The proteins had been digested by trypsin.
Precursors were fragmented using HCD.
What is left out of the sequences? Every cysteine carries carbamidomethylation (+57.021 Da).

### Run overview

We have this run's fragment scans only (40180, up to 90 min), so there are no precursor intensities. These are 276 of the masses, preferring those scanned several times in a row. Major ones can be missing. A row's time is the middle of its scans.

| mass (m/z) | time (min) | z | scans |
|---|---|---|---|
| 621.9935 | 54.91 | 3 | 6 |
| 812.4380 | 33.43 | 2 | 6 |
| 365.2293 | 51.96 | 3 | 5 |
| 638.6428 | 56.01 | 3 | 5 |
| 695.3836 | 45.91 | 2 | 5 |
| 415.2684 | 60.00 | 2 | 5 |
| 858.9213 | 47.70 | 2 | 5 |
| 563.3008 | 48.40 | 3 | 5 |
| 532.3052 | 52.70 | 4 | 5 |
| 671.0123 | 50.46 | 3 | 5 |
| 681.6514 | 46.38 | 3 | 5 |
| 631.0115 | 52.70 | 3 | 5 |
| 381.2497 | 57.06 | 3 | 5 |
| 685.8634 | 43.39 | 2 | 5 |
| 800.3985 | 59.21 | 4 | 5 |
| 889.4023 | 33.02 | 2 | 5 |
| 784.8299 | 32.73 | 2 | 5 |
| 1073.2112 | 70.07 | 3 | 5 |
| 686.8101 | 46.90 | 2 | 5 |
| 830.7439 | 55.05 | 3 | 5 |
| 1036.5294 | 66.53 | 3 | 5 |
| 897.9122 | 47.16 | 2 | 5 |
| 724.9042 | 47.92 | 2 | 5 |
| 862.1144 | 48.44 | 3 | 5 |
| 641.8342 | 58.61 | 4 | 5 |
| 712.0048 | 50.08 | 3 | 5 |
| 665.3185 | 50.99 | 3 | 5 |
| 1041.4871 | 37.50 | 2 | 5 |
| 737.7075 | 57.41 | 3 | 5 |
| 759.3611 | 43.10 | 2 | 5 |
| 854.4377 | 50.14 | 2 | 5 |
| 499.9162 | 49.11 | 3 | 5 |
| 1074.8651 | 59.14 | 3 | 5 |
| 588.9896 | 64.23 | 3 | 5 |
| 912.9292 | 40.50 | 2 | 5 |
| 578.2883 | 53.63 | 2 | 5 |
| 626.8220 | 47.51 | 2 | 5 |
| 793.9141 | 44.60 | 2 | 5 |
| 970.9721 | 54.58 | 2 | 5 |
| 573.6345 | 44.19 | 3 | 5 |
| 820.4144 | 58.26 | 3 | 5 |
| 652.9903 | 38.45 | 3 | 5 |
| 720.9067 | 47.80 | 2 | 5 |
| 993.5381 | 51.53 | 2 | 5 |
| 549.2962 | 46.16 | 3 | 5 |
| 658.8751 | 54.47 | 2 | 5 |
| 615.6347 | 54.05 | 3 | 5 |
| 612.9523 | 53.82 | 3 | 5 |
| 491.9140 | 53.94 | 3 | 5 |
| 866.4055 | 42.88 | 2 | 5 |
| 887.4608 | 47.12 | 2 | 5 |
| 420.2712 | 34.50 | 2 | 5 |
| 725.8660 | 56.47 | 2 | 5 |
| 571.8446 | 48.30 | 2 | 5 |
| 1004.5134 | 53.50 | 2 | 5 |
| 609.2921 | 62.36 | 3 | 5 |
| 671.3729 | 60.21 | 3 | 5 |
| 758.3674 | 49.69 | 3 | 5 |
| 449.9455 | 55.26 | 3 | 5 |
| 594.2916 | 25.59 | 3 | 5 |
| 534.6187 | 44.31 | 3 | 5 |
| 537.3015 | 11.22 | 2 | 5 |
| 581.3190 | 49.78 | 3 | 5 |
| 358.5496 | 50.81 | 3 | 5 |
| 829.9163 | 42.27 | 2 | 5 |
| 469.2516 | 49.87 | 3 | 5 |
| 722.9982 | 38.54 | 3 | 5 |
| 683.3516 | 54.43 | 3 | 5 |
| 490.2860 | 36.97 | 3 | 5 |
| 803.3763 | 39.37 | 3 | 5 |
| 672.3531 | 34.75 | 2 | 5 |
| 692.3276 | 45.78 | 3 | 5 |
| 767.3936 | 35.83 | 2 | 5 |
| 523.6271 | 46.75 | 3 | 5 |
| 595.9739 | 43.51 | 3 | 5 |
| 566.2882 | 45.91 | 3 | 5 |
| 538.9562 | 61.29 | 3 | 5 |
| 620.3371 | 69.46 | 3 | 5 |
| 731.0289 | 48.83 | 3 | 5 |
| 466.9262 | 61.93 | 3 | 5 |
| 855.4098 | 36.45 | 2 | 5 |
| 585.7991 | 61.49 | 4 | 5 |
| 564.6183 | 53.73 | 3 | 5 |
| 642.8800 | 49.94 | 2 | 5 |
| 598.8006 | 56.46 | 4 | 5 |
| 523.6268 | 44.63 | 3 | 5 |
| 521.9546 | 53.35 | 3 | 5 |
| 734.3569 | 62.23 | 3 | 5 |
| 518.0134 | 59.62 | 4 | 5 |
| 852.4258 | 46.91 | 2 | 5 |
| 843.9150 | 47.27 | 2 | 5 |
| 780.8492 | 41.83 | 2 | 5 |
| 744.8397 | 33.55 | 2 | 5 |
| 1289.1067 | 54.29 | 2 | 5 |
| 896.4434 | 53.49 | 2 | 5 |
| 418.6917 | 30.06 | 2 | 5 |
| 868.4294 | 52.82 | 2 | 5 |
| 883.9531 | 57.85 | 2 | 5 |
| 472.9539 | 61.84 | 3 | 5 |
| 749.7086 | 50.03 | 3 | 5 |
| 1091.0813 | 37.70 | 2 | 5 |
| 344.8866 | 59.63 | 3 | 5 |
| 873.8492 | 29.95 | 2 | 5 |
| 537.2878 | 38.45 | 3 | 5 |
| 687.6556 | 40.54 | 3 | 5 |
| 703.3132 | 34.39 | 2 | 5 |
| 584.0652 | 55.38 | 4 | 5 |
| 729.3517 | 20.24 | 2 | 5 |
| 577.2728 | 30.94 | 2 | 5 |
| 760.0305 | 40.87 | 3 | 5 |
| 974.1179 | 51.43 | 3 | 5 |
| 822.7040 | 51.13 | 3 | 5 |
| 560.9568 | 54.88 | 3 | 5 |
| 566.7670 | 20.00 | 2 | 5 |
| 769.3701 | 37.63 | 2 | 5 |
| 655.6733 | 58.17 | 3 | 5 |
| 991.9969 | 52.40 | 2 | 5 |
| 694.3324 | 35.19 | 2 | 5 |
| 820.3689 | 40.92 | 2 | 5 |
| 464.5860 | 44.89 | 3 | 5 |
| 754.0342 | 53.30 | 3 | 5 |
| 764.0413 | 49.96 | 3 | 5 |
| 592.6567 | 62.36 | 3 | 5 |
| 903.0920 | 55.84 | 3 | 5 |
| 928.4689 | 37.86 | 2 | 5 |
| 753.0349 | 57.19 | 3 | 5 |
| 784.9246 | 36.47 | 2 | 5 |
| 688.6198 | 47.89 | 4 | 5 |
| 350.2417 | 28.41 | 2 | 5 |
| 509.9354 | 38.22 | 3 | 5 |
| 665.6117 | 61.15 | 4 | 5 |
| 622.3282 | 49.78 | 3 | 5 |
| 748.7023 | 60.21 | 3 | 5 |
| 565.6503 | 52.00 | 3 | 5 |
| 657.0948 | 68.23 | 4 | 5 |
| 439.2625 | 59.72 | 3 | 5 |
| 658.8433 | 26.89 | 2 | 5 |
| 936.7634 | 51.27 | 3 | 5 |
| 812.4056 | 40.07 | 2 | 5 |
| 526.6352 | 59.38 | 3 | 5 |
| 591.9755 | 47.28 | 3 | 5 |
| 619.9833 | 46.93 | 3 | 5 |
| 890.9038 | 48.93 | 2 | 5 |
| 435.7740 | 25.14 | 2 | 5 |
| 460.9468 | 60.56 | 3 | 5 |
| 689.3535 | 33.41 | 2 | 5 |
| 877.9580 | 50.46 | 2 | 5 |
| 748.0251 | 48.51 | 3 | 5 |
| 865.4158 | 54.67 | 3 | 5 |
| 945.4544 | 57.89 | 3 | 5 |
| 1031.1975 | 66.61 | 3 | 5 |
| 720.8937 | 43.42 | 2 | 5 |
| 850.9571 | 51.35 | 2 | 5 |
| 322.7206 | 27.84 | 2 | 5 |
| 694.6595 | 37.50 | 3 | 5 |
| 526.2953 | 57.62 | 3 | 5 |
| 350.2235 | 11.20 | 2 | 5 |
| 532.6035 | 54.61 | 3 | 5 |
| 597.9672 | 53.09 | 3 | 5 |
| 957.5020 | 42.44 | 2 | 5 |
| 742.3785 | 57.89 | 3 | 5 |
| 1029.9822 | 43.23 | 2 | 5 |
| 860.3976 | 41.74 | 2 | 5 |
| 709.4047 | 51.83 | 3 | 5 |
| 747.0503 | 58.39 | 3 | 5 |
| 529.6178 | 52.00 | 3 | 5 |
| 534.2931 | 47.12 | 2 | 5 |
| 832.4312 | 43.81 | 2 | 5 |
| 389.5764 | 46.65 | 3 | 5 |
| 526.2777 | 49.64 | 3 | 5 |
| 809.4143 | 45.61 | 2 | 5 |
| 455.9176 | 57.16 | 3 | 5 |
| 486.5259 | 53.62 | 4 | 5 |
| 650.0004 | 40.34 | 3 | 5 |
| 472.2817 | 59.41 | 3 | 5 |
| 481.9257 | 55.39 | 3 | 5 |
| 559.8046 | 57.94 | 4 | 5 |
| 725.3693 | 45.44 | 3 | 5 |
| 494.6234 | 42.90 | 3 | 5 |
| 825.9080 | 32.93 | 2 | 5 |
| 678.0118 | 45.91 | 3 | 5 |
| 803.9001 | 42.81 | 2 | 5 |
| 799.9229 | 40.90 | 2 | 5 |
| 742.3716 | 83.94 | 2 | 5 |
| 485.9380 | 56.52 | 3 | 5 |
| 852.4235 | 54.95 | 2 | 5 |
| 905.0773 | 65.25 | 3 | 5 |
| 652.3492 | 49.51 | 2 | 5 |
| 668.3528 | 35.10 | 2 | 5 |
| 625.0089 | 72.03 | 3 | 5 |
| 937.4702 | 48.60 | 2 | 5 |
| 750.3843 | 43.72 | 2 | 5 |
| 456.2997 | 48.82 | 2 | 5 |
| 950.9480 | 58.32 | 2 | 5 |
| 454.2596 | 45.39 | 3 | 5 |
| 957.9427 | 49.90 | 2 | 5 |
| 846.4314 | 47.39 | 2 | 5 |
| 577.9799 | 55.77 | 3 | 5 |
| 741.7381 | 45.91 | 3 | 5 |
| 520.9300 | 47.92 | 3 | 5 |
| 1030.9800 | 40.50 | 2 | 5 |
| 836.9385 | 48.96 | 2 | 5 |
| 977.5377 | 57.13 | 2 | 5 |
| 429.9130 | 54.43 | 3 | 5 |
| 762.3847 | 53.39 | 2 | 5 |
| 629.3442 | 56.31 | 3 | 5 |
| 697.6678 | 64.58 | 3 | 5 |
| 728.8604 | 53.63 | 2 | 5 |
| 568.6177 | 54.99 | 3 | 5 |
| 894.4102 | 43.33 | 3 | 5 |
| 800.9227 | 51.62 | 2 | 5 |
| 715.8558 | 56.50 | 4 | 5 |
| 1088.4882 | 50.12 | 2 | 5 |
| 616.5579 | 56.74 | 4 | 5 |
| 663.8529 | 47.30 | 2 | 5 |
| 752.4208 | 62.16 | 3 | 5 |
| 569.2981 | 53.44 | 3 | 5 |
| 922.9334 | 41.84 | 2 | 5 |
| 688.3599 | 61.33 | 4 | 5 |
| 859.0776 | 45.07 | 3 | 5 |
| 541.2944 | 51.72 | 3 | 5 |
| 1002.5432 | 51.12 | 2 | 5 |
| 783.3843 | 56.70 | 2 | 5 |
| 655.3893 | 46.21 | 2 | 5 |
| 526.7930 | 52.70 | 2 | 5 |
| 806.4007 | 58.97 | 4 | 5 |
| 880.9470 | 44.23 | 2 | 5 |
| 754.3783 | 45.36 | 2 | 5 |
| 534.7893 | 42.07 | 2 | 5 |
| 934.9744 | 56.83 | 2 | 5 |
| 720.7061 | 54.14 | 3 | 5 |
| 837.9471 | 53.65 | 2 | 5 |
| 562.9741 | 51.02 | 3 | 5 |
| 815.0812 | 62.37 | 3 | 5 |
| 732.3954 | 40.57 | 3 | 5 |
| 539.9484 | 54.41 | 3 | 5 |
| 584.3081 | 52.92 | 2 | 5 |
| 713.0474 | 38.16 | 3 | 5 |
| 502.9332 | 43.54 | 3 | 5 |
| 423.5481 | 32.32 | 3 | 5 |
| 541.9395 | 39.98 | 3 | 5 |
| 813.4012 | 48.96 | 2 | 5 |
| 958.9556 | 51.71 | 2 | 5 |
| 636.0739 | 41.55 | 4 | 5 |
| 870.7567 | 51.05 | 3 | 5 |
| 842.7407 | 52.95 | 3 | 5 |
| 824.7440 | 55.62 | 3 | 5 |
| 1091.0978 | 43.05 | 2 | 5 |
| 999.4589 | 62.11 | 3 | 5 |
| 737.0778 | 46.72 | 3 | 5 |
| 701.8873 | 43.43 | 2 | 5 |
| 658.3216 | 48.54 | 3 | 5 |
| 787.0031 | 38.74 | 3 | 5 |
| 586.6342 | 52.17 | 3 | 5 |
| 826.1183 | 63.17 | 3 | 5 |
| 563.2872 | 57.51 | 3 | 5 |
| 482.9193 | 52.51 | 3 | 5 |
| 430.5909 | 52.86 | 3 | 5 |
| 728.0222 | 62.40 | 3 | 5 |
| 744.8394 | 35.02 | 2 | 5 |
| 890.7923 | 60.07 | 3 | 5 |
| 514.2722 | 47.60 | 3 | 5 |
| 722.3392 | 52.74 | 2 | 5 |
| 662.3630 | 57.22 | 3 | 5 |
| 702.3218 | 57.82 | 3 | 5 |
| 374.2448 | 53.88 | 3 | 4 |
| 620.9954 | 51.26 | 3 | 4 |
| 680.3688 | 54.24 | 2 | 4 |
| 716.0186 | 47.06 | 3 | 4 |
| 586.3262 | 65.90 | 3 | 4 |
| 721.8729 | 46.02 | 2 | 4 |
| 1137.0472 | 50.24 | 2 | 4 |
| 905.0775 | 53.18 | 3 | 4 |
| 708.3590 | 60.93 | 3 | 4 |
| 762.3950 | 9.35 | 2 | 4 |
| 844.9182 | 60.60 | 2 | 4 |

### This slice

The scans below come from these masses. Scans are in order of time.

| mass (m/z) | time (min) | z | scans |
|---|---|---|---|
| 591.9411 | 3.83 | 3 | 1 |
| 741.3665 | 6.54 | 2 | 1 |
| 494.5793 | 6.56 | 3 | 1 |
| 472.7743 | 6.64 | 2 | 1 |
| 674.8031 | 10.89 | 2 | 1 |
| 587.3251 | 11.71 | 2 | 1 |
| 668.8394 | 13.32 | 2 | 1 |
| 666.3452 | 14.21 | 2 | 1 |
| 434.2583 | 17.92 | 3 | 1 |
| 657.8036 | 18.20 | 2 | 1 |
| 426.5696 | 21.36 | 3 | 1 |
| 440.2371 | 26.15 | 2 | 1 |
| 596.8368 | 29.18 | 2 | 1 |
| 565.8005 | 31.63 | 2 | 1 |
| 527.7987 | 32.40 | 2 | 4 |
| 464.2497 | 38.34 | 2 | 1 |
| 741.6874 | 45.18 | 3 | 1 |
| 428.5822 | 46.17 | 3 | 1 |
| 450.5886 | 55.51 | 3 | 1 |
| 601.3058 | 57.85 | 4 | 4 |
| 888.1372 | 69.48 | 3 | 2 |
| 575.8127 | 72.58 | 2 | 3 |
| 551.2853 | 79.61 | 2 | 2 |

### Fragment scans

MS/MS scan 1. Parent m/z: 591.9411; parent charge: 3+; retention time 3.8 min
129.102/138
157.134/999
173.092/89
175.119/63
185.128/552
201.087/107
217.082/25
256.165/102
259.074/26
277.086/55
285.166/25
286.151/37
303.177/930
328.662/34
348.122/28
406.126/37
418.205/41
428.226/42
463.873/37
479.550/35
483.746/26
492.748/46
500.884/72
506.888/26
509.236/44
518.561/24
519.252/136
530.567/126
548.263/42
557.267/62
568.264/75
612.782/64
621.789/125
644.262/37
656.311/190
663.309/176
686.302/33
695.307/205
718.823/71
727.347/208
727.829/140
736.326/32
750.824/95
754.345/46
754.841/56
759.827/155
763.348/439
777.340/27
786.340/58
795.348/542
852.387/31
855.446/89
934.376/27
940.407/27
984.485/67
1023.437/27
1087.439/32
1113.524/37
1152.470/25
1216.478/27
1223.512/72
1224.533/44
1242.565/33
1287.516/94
Candidate: ALAEM[Oxidation]EEEKAHTDQR - 0.99
Assignments: 157.134 = a2, 173.092 = int AE-CO, 175.119 = y1, 185.128 = b2, 201.087 = int AE, 217.082 = int TD, 256.165 = b3, 259.074 = int EM[Oxidation]-H2O, 277.086 = int EM[Oxidation], 285.166 = y2-H2O, 286.151 = y2-NH3, 303.177 = y2, 328.662 = y5++, 348.122 = int AEM[Oxidation], 406.126 = int EM[Oxidation]E, 418.205 = y3, 428.226 = y7++, 483.746 = y8-H2O++, 492.748 = y8++, 506.888 = y12+++, 519.252 = y4, 530.567 = y13+++, 548.263 = y9-H2O++, 557.267 = y9++, 568.264 = y14+++, 612.782 = y10-H2O++, 621.789 = y10++, 656.311 = y5, 663.309 = y11-CH4SO++, 686.302 = y11-H2O++, 695.307 = y11++, 727.347 = y6, 727.829 = y12-CH4SO++, 736.326 = b13++, 750.824 = y12-H2O++, 759.827 = y12++, 763.348 = y13-CH4SO++, 786.340 = y13-H2O++, 795.348 = y13++, 855.446 = y7, 984.485 = y8, 1113.524 = y9, 1242.565 = y10

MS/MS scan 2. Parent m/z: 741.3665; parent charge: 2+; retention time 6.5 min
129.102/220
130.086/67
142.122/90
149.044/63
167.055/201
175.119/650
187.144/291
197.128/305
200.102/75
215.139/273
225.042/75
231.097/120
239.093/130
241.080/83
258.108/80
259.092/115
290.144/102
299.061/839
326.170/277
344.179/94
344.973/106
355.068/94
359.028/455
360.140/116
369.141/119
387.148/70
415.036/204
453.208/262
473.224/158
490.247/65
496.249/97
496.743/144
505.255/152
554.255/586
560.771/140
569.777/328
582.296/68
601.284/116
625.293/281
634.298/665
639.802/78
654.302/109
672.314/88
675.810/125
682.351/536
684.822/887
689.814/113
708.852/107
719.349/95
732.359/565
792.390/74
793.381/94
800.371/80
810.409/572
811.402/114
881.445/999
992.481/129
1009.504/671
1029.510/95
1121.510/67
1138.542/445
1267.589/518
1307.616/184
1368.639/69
Candidate: LTEEQAQKTYDR - 0.99
Assignments: 175.119 = y1, 187.144 = a2, 197.128 = b2-H2O, 200.102 = int QA, 215.139 = b2, 231.097 = int TE, 241.080 = int EE-H2O, 258.108 = int EQ, 259.092 = int EE, 290.144 = y2, 326.170 = b3-H2O, 344.179 = b3, 360.140 = int TEE, 369.141 = int EEQ-H2O, 387.148 = int EEQ, 453.208 = y3, 473.224 = b4, 496.249 = y8-H2O++, 496.743 = y8-NH3++, 505.255 = y8++, 554.255 = y4, 560.771 = y9-H2O++, 569.777 = y9++, 601.284 = b5, 625.293 = y10-H2O++, 634.298 = y10++, 654.302 = b11++, 672.314 = b6, 675.810 = y11-H2O++, 682.351 = y5, 684.822 = y11++, 732.359 = p-H2O++, 792.390 = y6-H2O, 793.381 = y6-NH3, 800.371 = b7, 810.409 = y6, 881.445 = y7, 992.481 = y8-NH3, 1009.504 = y8, 1029.510 = b9, 1121.510 = y9-NH3, 1138.542 = y9, 1267.589 = y10, 1307.616 = b11, 1368.639 = y11

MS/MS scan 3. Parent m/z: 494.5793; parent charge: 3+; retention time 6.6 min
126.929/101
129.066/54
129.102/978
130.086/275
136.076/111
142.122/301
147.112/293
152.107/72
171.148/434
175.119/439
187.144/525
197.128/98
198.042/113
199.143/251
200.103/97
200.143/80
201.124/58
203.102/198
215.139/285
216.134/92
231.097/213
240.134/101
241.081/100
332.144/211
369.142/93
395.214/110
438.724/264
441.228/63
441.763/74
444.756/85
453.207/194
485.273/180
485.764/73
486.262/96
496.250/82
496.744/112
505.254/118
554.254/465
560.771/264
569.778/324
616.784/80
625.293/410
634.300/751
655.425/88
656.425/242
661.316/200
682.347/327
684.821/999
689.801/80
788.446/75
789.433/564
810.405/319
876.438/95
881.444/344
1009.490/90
The same neutral mass as scan 2, in a different charge state and at about the same time. The peaks in common include scan 2's y5, y6, y7, y8, y8++, y9++, y10++ and y11++.
Candidate: LTEEQAQKTYDR - 0.99
Assignments: 136.076 = imm. Y, 175.119 = y1, 187.144 = a2, 197.128 = b2-H2O, 200.103 = int QA, 203.102 = int TE-CO, 215.139 = b2, 231.097 = int TE, 441.228 = y7++, 453.207 = y3, 496.250 = y8-H2O++, 496.744 = y8-NH3++, 505.254 = y8++, 554.254 = y4, 560.771 = y9-H2O++, 569.778 = y9++, 625.293 = y10-H2O++, 634.300 = y10++, 682.347 = y5, 684.821 = y11++, 810.405 = y6, 881.444 = y7, 1009.490 = y8

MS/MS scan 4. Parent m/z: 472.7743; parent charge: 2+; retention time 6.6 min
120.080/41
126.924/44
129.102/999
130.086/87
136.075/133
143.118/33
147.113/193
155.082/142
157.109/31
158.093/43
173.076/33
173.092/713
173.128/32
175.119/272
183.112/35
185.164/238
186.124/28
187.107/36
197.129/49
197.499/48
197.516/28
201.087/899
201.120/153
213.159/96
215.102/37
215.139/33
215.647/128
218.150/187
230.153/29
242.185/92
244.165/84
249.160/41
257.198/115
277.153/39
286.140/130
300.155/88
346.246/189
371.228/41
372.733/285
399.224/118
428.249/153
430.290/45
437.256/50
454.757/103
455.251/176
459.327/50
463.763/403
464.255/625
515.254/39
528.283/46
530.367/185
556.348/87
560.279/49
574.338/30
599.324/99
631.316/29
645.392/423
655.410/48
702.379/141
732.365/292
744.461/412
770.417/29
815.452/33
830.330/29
Candidate: AEVDAIKKA - 0.99
Assignments: 173.092 = a2, 187.107 = int VD-CO, 201.087 = b2, 201.120 = y2-NH3, 215.102 = int VD, 218.150 = y2, 242.185 = int IK, 257.198 = int KK, 286.140 = int VDA, 300.155 = b3, 346.246 = y3, 372.733 = y7++, 399.224 = int VDAI, 428.249 = b8++, 437.256 = y8++, 459.327 = y4, 463.763 = p-H2O++, 464.255 = p-NH3++, 530.367 = y5, 645.392 = y6, 744.461 = y7

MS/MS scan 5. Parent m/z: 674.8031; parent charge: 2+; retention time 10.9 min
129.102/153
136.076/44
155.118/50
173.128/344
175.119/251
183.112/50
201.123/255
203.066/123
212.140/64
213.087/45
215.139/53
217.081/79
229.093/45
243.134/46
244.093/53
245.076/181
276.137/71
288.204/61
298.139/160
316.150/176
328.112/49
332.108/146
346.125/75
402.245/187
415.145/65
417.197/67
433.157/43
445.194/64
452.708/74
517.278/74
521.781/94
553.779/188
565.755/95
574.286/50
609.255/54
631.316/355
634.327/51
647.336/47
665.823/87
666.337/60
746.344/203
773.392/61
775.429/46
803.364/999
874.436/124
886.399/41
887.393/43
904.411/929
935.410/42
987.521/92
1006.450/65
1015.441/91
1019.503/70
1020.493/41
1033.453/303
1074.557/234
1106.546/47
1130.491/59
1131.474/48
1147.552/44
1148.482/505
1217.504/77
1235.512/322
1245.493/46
Candidate: LSDETGDNDNIR - 0.99
Assignments: 173.128 = a2, 175.119 = y1, 183.112 = b2-H2O, 201.123 = b2, 203.066 = int SD, 217.081 = int DE-CO, 245.076 = int DE, 288.204 = y2, 298.139 = b3-H2O, 316.150 = b3, 328.112 = int DET-H2O, 332.108 = int SDE, 346.125 = int DET, 402.245 = y3, 417.197 = a4, 433.157 = int SDET, 445.194 = b4, 452.708 = y8++, 517.278 = y4, 609.255 = y11-H2O++, 631.316 = y5, 746.344 = y6, 803.364 = y7, 886.399 = y8-H2O, 887.393 = y8-NH3, 904.411 = y8, 1015.441 = y9-H2O, 1033.453 = y9, 1148.482 = y10, 1217.504 = y11-H2O, 1235.512 = y11
Another precursor seems to contribute: SLQDEKETIER (2+), giving 647.336 = y5, 775.429 = y6, 1019.503 = y8, 1147.552 = y9

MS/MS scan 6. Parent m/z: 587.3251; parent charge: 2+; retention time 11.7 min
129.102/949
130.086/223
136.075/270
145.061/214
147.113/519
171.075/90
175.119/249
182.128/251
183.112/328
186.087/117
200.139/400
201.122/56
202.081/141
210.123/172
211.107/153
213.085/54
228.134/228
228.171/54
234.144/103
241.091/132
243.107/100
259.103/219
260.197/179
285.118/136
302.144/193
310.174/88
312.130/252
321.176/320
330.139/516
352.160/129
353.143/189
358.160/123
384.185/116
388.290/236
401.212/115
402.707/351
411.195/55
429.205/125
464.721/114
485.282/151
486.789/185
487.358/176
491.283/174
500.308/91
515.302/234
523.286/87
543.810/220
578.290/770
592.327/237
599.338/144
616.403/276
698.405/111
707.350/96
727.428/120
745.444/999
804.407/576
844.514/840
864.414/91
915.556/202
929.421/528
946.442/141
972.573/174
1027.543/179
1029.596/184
Candidate: SGGGAVEEVKIK - 0.99
Assignments: 129.102 = y1-H2O, 130.086 = y1-NH3, 145.061 = b2, 147.113 = y1, 186.087 = int GGA, 202.081 = b3, 228.134 = int GAV, 228.171 = int VK, 241.091 = b4-H2O, 243.107 = int GGGA, 259.103 = b4, 260.197 = y2, 302.144 = a5, 312.130 = b5-H2O, 330.139 = b5, 358.160 = int VEE, 388.290 = y3, 401.212 = a6, 411.195 = b6-H2O, 429.205 = b6, 486.789 = y9++, 487.358 = y4, 515.302 = y10++, 543.810 = y11++, 616.403 = y5, 727.428 = y6-H2O, 745.444 = y6, 844.514 = y7, 915.556 = y8, 972.573 = y9, 1027.543 = b11, 1029.596 = y10

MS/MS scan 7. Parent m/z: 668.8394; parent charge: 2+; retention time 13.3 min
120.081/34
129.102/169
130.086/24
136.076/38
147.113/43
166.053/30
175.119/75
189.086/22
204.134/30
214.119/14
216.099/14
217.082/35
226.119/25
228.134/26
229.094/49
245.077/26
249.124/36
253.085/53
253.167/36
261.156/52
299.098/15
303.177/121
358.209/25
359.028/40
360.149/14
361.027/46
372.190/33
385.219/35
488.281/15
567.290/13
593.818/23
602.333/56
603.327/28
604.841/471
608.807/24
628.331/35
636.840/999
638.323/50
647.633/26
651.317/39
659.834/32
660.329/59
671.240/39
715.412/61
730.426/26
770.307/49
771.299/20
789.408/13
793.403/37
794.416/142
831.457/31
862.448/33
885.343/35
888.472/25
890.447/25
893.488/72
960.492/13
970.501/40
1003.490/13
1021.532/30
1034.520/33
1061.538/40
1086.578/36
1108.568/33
Candidate: NNSQVGVAYTQR - 0.90
Assignments: 136.076 = imm. Y, 175.119 = y1, 229.094 = b2, 299.098 = b3-NH3, 303.177 = y2, 567.290 = y4, 638.323 = y5, 659.834 = p-H2O++, 660.329 = p-NH3++, 794.416 = y7, 893.488 = y8, 1108.568 = y10

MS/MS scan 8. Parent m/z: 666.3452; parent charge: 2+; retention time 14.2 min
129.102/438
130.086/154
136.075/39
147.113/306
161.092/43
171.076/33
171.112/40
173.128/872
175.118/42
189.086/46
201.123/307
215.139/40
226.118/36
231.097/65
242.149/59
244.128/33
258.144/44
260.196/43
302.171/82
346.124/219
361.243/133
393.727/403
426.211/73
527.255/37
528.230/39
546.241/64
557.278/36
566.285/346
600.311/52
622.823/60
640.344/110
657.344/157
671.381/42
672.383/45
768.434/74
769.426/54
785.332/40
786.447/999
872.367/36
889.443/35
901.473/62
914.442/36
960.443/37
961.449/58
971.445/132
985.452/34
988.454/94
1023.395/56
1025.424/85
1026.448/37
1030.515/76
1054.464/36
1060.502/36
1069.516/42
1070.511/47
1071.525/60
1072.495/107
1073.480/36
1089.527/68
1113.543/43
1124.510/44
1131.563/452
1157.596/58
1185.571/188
Candidate: SITEDPRGDTLK - 0.99
Assignments: 129.102 = y1-H2O, 130.086 = y1-NH3, 147.113 = y1, 173.128 = a2, 201.123 = b2, 215.139 = int IT, 231.097 = int TE, 260.196 = y2, 302.171 = b3, 346.124 = int TED, 361.243 = y3, 393.727 = y7++, 426.211 = int DPRG, 527.255 = int PRGDT, 528.230 = b5-H2O, 546.241 = b5, 557.278 = y10-H2O++, 566.285 = y10++, 622.823 = y11++, 640.344 = int PRGDTL, 657.344 = p-H2O++, 671.381 = y6-H2O, 768.434 = y7-H2O, 769.426 = y7-NH3, 786.447 = y7, 901.473 = y8, 971.445 = b9, 1030.515 = y9, 1072.495 = b10, 1113.543 = y10-H2O, 1131.563 = y10, 1185.571 = b11

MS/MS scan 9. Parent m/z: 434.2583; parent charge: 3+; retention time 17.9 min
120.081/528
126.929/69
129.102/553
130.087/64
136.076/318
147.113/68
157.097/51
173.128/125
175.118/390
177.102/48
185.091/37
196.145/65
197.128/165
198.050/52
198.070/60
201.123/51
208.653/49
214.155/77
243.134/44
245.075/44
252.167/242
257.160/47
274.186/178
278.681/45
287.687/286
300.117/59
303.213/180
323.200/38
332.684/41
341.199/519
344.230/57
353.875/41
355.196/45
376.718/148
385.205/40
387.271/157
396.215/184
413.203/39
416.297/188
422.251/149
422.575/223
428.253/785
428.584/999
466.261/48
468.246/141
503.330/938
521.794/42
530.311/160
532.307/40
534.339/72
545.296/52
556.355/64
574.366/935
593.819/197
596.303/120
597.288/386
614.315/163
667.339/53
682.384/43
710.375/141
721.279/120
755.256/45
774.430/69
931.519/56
Candidate: QLKDEIASLKR - 0.99
Assignments: 173.128 = int SL-CO, 175.118 = y1, 201.123 = int SL, 208.653 = y3++, 214.155 = a2, 243.134 = int EI, 245.075 = int DE, 252.167 = y4++, 278.681 = y5-H2O++, 287.687 = y5++, 303.213 = y2, 344.230 = y6++, 353.875 = y9+++, 355.196 = b6-H2O++, 416.297 = y3, 428.253 = p-H2O+++, 428.584 = p-NH3+++, 466.261 = y8++, 468.246 = b4-NH3, 503.330 = y4, 521.794 = y9-NH3++, 530.311 = y9++, 556.355 = y5-H2O, 574.366 = y5, 596.303 = b5-H2O, 597.288 = b5-NH3, 614.315 = b5, 710.375 = b6-NH3, 931.519 = y8

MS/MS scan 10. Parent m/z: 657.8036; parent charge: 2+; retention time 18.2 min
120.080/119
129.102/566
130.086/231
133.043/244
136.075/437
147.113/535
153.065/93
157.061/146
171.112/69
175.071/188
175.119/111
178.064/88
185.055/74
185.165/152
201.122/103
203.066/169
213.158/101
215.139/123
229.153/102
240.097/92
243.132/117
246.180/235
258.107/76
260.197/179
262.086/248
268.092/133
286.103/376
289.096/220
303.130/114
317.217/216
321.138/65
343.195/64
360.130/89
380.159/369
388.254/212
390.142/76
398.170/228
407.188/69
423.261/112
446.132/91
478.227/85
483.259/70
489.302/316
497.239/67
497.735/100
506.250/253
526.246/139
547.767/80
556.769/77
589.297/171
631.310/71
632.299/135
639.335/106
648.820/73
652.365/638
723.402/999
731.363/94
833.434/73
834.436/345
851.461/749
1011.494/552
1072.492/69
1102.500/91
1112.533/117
Candidate: DSTCQAYTAAVK - 0.99
Assignments: 129.102 = y1-H2O, 130.086 = y1-NH3, 133.043 = imm. C(cam), 136.075 = imm. Y, 147.113 = y1, 171.112 = int AV, 175.071 = a2, 185.055 = b2-H2O, 203.066 = b2, 229.153 = y2-NH3, 246.180 = y2, 262.086 = int TC, 286.103 = b3-H2O, 289.096 = int CQ, 317.217 = y3, 343.195 = int TAAV, 360.130 = int CQA, 388.254 = y4, 390.142 = int TCQ, 446.132 = b4-H2O, 489.302 = y5, 497.239 = y9-H2O++, 497.735 = y9-NH3++, 506.250 = y9++, 547.767 = y10-H2O++, 556.769 = y10++, 652.365 = y6, 723.402 = y7, 834.436 = y8-NH3, 851.461 = y8, 1011.494 = y9, 1112.533 = y10

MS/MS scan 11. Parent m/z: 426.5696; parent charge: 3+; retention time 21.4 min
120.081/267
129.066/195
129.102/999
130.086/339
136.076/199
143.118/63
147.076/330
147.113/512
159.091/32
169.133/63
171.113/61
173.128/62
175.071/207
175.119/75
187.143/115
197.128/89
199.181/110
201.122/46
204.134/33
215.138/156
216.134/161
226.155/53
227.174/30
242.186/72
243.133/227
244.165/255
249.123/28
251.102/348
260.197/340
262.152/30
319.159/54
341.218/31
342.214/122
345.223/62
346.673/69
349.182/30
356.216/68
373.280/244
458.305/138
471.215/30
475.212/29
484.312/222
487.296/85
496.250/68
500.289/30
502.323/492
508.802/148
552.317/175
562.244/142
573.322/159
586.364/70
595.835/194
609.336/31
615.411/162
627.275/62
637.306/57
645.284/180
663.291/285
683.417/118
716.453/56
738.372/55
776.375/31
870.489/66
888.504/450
Candidate: SSSKGDTLELLK - 0.99
Assignments: 129.102 = y1-H2O, 130.086 = y1-NH3, 147.076 = a2, 147.113 = y1, 175.071 = b2, 187.143 = y3++, 197.128 = int TL-H2O, 199.181 = int LL-CO, 215.138 = int TL, 216.134 = int SK, 227.174 = int LL, 242.186 = y2-H2O, 243.133 = int LE, 260.197 = y2, 356.216 = int LEL, 373.280 = y3, 484.312 = y4-H2O, 500.289 = y9-NH3++, 502.323 = y4, 508.802 = y9++, 552.317 = y10++, 562.244 = b6, 595.835 = y11++, 615.411 = y5, 645.284 = b7-H2O, 663.291 = b7, 716.453 = y6, 776.375 = b8, 870.489 = y8-H2O, 888.504 = y8

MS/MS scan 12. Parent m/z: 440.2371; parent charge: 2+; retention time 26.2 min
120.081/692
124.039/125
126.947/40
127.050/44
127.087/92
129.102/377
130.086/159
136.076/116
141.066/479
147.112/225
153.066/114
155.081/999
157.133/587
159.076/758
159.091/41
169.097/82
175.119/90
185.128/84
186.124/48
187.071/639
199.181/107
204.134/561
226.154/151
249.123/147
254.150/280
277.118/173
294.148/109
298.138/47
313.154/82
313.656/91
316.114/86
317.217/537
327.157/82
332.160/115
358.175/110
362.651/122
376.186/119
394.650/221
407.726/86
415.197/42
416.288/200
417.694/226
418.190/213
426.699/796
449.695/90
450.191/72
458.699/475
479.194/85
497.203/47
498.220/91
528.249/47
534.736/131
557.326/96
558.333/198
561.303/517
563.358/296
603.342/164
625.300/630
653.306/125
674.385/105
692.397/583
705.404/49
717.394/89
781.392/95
Candidate: GEEFVLGK as its M+1 isotope - 0.99
Assignments: 120.081 = imm. F, 129.102 = y1-H2O, 130.086 = y1-NH3, 147.112 = y1, 159.076 = a2, 186.124 = y2-H2O, 187.071 = b2, 204.134 = y2, 316.114 = b3, 317.217 = y3, 358.175 = int EFV-H2O, 376.186 = int EFV, 416.288 = y4, 563.358 = y5, 674.385 = y6-H2O, 692.397 = y6

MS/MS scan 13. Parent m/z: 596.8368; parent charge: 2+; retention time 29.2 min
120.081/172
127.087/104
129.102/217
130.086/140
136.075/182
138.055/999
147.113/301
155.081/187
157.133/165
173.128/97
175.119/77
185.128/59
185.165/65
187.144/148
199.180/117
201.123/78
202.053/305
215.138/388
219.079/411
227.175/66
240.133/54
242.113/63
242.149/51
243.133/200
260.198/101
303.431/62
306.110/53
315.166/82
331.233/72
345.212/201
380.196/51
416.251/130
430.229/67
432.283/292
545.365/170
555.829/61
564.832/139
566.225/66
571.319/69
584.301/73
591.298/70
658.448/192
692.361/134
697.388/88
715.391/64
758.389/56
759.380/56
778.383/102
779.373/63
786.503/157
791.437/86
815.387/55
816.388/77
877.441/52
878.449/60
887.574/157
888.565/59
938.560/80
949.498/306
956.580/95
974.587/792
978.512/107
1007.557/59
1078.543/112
Candidate: AM[Oxidation]STQLITAIK - 0.99
Assignments: 129.102 = y1-H2O, 130.086 = y1-NH3, 147.113 = y1, 155.081 = b2-CH4SO, 219.079 = b2, 242.113 = b3-CH4SO, 260.198 = y2, 306.110 = b3, 331.233 = y3, 430.229 = int STQL, 432.283 = y4, 545.365 = y5, 564.832 = p-CH4SO++, 584.301 = b6-CH4SO, 658.448 = y6, 697.388 = b7-CH4SO, 786.503 = y7, 956.580 = y9-H2O, 974.587 = y9

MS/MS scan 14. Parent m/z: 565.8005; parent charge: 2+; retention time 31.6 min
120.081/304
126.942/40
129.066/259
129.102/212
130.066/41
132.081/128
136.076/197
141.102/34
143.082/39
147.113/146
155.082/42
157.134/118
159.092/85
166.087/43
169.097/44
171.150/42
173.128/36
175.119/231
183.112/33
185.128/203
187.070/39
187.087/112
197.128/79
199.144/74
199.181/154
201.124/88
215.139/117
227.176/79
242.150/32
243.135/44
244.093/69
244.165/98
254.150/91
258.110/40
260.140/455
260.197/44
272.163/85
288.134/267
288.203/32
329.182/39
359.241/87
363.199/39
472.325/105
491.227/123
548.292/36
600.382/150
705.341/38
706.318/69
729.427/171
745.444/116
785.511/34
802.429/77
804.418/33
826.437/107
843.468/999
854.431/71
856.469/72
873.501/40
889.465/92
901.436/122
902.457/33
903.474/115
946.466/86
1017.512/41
Candidate: TWNEQIALR - 0.98
Assignments: 159.092 = imm. W, 175.119 = y1, 260.140 = a2, 288.134 = b2, 288.203 = y2, 359.241 = y3, 472.325 = y4, 600.382 = y5, 729.427 = y6, 826.437 = y7-NH3, 843.468 = y7

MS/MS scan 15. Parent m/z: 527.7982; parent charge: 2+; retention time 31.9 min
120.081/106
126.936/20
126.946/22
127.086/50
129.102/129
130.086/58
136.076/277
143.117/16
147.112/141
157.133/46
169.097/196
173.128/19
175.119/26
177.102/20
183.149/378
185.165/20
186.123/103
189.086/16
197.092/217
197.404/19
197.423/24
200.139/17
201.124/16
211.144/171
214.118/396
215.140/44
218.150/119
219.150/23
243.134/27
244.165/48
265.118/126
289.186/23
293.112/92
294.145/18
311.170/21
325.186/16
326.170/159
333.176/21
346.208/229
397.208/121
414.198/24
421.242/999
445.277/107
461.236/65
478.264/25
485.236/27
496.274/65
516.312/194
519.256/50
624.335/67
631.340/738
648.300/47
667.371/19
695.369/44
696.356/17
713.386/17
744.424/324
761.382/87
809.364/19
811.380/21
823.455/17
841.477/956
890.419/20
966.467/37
Candidate: VNPIADLNAK - 0.75
Assignments: 129.102 = y1-H2O, 130.086 = y1-NH3, 147.112 = y1, 183.149 = int PI-CO, 186.123 = a2, 197.092 = b2-NH3, 200.139 = y2-H2O, 201.124 = y2-NH3, 211.144 = int PI, 214.118 = b2, 218.150 = y2, 294.145 = b3-NH3, 311.170 = b3, 325.186 = int NPI, 397.208 = int PIAD, 414.198 = int ADLN, 421.242 = y8++, 445.277 = y4, 478.264 = y9++, 624.335 = int PIADLN, 631.340 = y6, 744.424 = y7, 841.477 = y8

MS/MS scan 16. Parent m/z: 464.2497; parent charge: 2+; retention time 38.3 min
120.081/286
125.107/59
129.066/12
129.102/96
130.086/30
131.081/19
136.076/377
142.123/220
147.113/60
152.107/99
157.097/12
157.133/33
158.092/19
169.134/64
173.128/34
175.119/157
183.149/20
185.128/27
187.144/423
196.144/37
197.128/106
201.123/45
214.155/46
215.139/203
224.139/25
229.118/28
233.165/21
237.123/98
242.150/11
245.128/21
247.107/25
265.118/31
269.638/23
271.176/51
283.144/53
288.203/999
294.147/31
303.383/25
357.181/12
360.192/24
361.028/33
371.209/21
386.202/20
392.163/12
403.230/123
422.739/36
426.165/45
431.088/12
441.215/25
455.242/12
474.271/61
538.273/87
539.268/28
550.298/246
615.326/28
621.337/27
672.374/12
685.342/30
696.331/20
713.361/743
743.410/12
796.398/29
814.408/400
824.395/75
Candidate: LTYFDIR - 0.99
Assignments: 120.081 = imm. F, 136.076 = imm. Y, 158.092 = y1-NH3, 175.119 = y1, 187.144 = a2, 197.128 = b2-H2O, 201.123 = int DI-CO, 215.139 = b2, 229.118 = int DI, 237.123 = int TY-CO, 247.107 = int TY-H2O, 265.118 = int TY, 271.176 = y2-NH3, 288.203 = y2, 357.181 = y5++, 360.192 = b3-H2O, 386.202 = y3-NH3, 403.230 = y3, 426.165 = int YFD, 455.242 = p-H2O++, 550.298 = y4, 696.331 = y5-NH3, 713.361 = y5, 796.398 = y6-H2O, 814.408 = y6

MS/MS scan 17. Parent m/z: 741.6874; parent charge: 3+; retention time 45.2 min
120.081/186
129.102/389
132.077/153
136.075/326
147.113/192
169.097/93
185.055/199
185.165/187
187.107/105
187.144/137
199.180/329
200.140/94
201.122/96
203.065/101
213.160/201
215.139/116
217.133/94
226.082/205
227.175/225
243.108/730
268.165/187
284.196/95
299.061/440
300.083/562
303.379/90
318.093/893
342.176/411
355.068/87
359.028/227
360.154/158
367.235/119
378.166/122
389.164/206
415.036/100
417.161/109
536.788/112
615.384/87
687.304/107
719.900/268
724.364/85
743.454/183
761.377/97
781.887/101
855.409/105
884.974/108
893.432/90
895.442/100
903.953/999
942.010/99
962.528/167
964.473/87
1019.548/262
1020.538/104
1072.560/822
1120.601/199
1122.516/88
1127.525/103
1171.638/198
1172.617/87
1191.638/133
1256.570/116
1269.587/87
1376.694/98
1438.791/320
Candidate: DSDVPFDAGQATGPGASVEFKK - 0.90
Assignments: 120.081 = imm. F, 129.102 = y1-H2O, 147.113 = y1, 185.055 = b2-H2O, 203.065 = b2, 300.083 = b3-H2O, 318.093 = b3, 360.154 = int PFD, 389.164 = a4, 417.161 = b4, 781.887 = y16++, 895.442 = y18-NH3++, 903.953 = y18++, 962.528 = y9, 1019.548 = y10, 1120.601 = y11, 1191.638 = y12

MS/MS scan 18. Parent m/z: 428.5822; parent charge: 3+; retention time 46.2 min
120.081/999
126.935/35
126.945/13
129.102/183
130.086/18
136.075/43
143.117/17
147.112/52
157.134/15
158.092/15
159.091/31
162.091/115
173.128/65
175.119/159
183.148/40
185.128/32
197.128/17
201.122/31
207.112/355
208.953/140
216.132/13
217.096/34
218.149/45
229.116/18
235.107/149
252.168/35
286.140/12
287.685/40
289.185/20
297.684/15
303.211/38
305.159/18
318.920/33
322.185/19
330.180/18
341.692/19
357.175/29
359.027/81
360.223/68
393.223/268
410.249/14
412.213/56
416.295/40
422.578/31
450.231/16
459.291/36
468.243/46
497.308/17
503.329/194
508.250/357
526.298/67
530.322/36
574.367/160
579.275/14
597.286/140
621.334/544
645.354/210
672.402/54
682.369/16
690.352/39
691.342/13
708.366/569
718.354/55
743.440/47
Against scan 9, this peptide measures about 17.03 Da lighter. Recurring here: that scan's y1, y2, y3, y4, y4++, y5 and y5++. Shifted by that mass: scan 9's b5 to 597.286.
Candidate: [Gln->pyro-Glu]-QLKDEIASLKR - 0.99
Assignments: 158.092 = y1-NH3, 175.119 = y1, 197.128 = a2, 207.112 = b2-H2O, 252.168 = y4++, 287.685 = y5++, 303.211 = y2, 416.295 = y3, 422.578 = p-H2O+++, 450.231 = b4-H2O, 468.243 = b4, 503.329 = y4, 574.367 = y5, 579.275 = b5-H2O, 597.286 = b5

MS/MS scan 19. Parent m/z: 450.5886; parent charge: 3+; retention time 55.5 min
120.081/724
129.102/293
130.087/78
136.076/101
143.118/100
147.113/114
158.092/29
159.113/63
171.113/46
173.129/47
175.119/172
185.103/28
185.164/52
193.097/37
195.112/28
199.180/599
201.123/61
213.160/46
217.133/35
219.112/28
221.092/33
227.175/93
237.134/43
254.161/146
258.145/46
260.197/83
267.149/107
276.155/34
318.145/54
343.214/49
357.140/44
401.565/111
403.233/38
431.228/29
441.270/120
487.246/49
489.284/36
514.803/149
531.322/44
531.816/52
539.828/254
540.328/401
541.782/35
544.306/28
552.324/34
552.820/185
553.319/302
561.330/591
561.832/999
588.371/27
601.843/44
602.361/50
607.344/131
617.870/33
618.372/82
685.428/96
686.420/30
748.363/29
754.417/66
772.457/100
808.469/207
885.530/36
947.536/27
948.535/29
Candidate: FPGYLSPAKELK - 0.65 / FPGYLSPAKEIK - 0.30
These differ only by I and L, which have the same mass.
Assignments for the first candidate: 120.081 = imm. F, 129.102 = y1-H2O, 130.087 = y1-NH3, 136.076 = imm. Y, 147.113 = y1, 217.133 = a2, 260.197 = y2, 318.145 = int PGY, 343.214 = y6++, 401.565 = y11+++, 431.228 = int PGYL, 544.306 = y10-H2O++, 553.319 = y10++, 588.371 = y5, 601.843 = y11++, 685.428 = y6, 772.457 = y7

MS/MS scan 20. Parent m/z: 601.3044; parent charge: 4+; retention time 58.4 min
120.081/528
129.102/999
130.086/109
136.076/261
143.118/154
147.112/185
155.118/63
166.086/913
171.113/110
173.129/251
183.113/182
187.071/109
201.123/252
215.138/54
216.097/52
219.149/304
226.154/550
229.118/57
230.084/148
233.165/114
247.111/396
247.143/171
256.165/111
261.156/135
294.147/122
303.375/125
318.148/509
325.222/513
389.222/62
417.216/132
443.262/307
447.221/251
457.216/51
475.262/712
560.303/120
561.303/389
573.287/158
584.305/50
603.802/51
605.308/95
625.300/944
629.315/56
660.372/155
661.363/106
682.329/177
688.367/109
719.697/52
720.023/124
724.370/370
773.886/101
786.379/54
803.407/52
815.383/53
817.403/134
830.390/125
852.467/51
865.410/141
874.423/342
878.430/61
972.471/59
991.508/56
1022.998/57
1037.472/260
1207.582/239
Candidate: unassigned

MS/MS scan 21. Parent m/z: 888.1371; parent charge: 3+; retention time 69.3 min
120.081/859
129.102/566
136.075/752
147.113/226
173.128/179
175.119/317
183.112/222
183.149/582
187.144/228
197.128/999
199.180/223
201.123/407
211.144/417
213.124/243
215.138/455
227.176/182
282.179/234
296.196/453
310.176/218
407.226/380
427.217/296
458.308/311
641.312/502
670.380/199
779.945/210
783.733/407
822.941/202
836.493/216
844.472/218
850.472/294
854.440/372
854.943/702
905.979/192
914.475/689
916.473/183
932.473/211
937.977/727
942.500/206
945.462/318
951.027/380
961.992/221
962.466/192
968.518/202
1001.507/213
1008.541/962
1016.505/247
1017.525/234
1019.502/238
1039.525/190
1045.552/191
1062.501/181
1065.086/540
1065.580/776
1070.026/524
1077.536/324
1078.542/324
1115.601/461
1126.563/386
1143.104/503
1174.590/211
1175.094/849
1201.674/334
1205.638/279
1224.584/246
Candidate: ITVPLTDVDPYELKYPM[Oxidation]PDGLLR as its M+1 isotope - 0.85
Assignments: 136.075 = imm. Y, 175.119 = y1, 187.144 = a2, 197.128 = b2-H2O, 215.138 = b2, 296.196 = b3-H2O, 427.217 = int PLTD, 458.308 = y4, 641.312 = int PLTDVD, 670.380 = y6, 850.472 = y8-CH4SO, 854.440 = y14++, 854.943 = y14++ 13C, 914.475 = y8, 1077.536 = y9, 1078.542 = y9 13C, 1174.590 = y20++, 1175.094 = y20++ 13C, 1205.638 = y10

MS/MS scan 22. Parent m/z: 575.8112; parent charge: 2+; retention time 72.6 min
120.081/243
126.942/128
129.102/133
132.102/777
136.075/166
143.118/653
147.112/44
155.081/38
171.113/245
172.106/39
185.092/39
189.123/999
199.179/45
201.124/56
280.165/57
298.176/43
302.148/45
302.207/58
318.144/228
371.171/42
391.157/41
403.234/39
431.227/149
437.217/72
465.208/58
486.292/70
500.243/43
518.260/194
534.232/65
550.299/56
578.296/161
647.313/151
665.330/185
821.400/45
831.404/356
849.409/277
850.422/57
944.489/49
Candidate: FPGYLSPSLGL - 0.99
Assignments: 120.081 = imm. F, 132.102 = y1, 136.075 = imm. Y, 155.081 = int PG, 171.113 = y2-H2O, 185.092 = int SP, 189.123 = y2, 201.124 = int LS, 280.165 = int LSP-H2O, 298.176 = int LSP, 302.148 = b3, 302.207 = y3, 318.144 = int PGY, 431.227 = int PGYL, 437.217 = a4, 465.208 = b4, 486.292 = y5, 518.260 = int PGYLS, 550.299 = a5, 578.296 = b5, 647.313 = b6-H2O, 665.330 = b6, 831.404 = b8-H2O, 849.409 = b8, 944.489 = b9-H2O

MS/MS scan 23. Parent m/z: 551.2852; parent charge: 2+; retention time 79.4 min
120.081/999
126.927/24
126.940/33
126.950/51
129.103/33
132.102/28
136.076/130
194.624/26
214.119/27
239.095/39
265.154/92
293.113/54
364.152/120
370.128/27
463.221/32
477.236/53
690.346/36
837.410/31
Candidate: YEAIVNFFV - 0.99
Assignments: 120.081 = imm. F, 136.076 = imm. Y, 214.119 = int VN, 265.154 = y2, 293.113 = b2, 364.152 = b3, 477.236 = b4, 690.346 = b6, 837.410 = b7

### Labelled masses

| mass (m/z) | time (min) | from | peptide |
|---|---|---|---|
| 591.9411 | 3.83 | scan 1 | ALAEM[Oxidation]EEEKAHTDQR |
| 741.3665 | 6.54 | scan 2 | LTEEQAQKTYDR |
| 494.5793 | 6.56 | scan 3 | LTEEQAQKTYDR |
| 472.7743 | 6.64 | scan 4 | AEVDAIKKA |
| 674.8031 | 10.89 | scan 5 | LSDETGDNDNIR |
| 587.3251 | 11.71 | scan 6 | SGGGAVEEVKIK |
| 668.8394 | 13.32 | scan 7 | NNSQVGVAYTQR |
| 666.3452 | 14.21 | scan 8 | SITEDPRGDTLK |
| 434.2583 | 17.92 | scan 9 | QLKDEIASLKR |
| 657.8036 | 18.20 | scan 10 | DSTCQAYTAAVK |
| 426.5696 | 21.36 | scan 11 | SSSKGDTLELLK |
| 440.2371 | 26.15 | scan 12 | GEEFVLGK as its M+1 isotope |
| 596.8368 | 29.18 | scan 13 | AM[Oxidation]STQLITAIK |
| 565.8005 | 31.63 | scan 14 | TWNEQIALR |
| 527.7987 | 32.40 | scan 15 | VNPIADLNAK (uncertain) |
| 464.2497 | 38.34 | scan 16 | LTYFDIR |
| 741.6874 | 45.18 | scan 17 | DSDVPFDAGQATGPGASVEFKK |
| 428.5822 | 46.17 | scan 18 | [Gln->pyro-Glu]-QLKDEIASLKR |
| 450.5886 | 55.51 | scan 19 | FPGYLSPAKELK (I or L uncertain) |
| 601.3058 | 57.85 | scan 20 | unknown |
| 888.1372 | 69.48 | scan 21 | ITVPLTDVDPYELKYPM[Oxidation]PDGLLR as its M+1 isotope |
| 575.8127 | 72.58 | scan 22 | FPGYLSPSLGL |
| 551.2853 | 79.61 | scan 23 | YEAIVNFFV |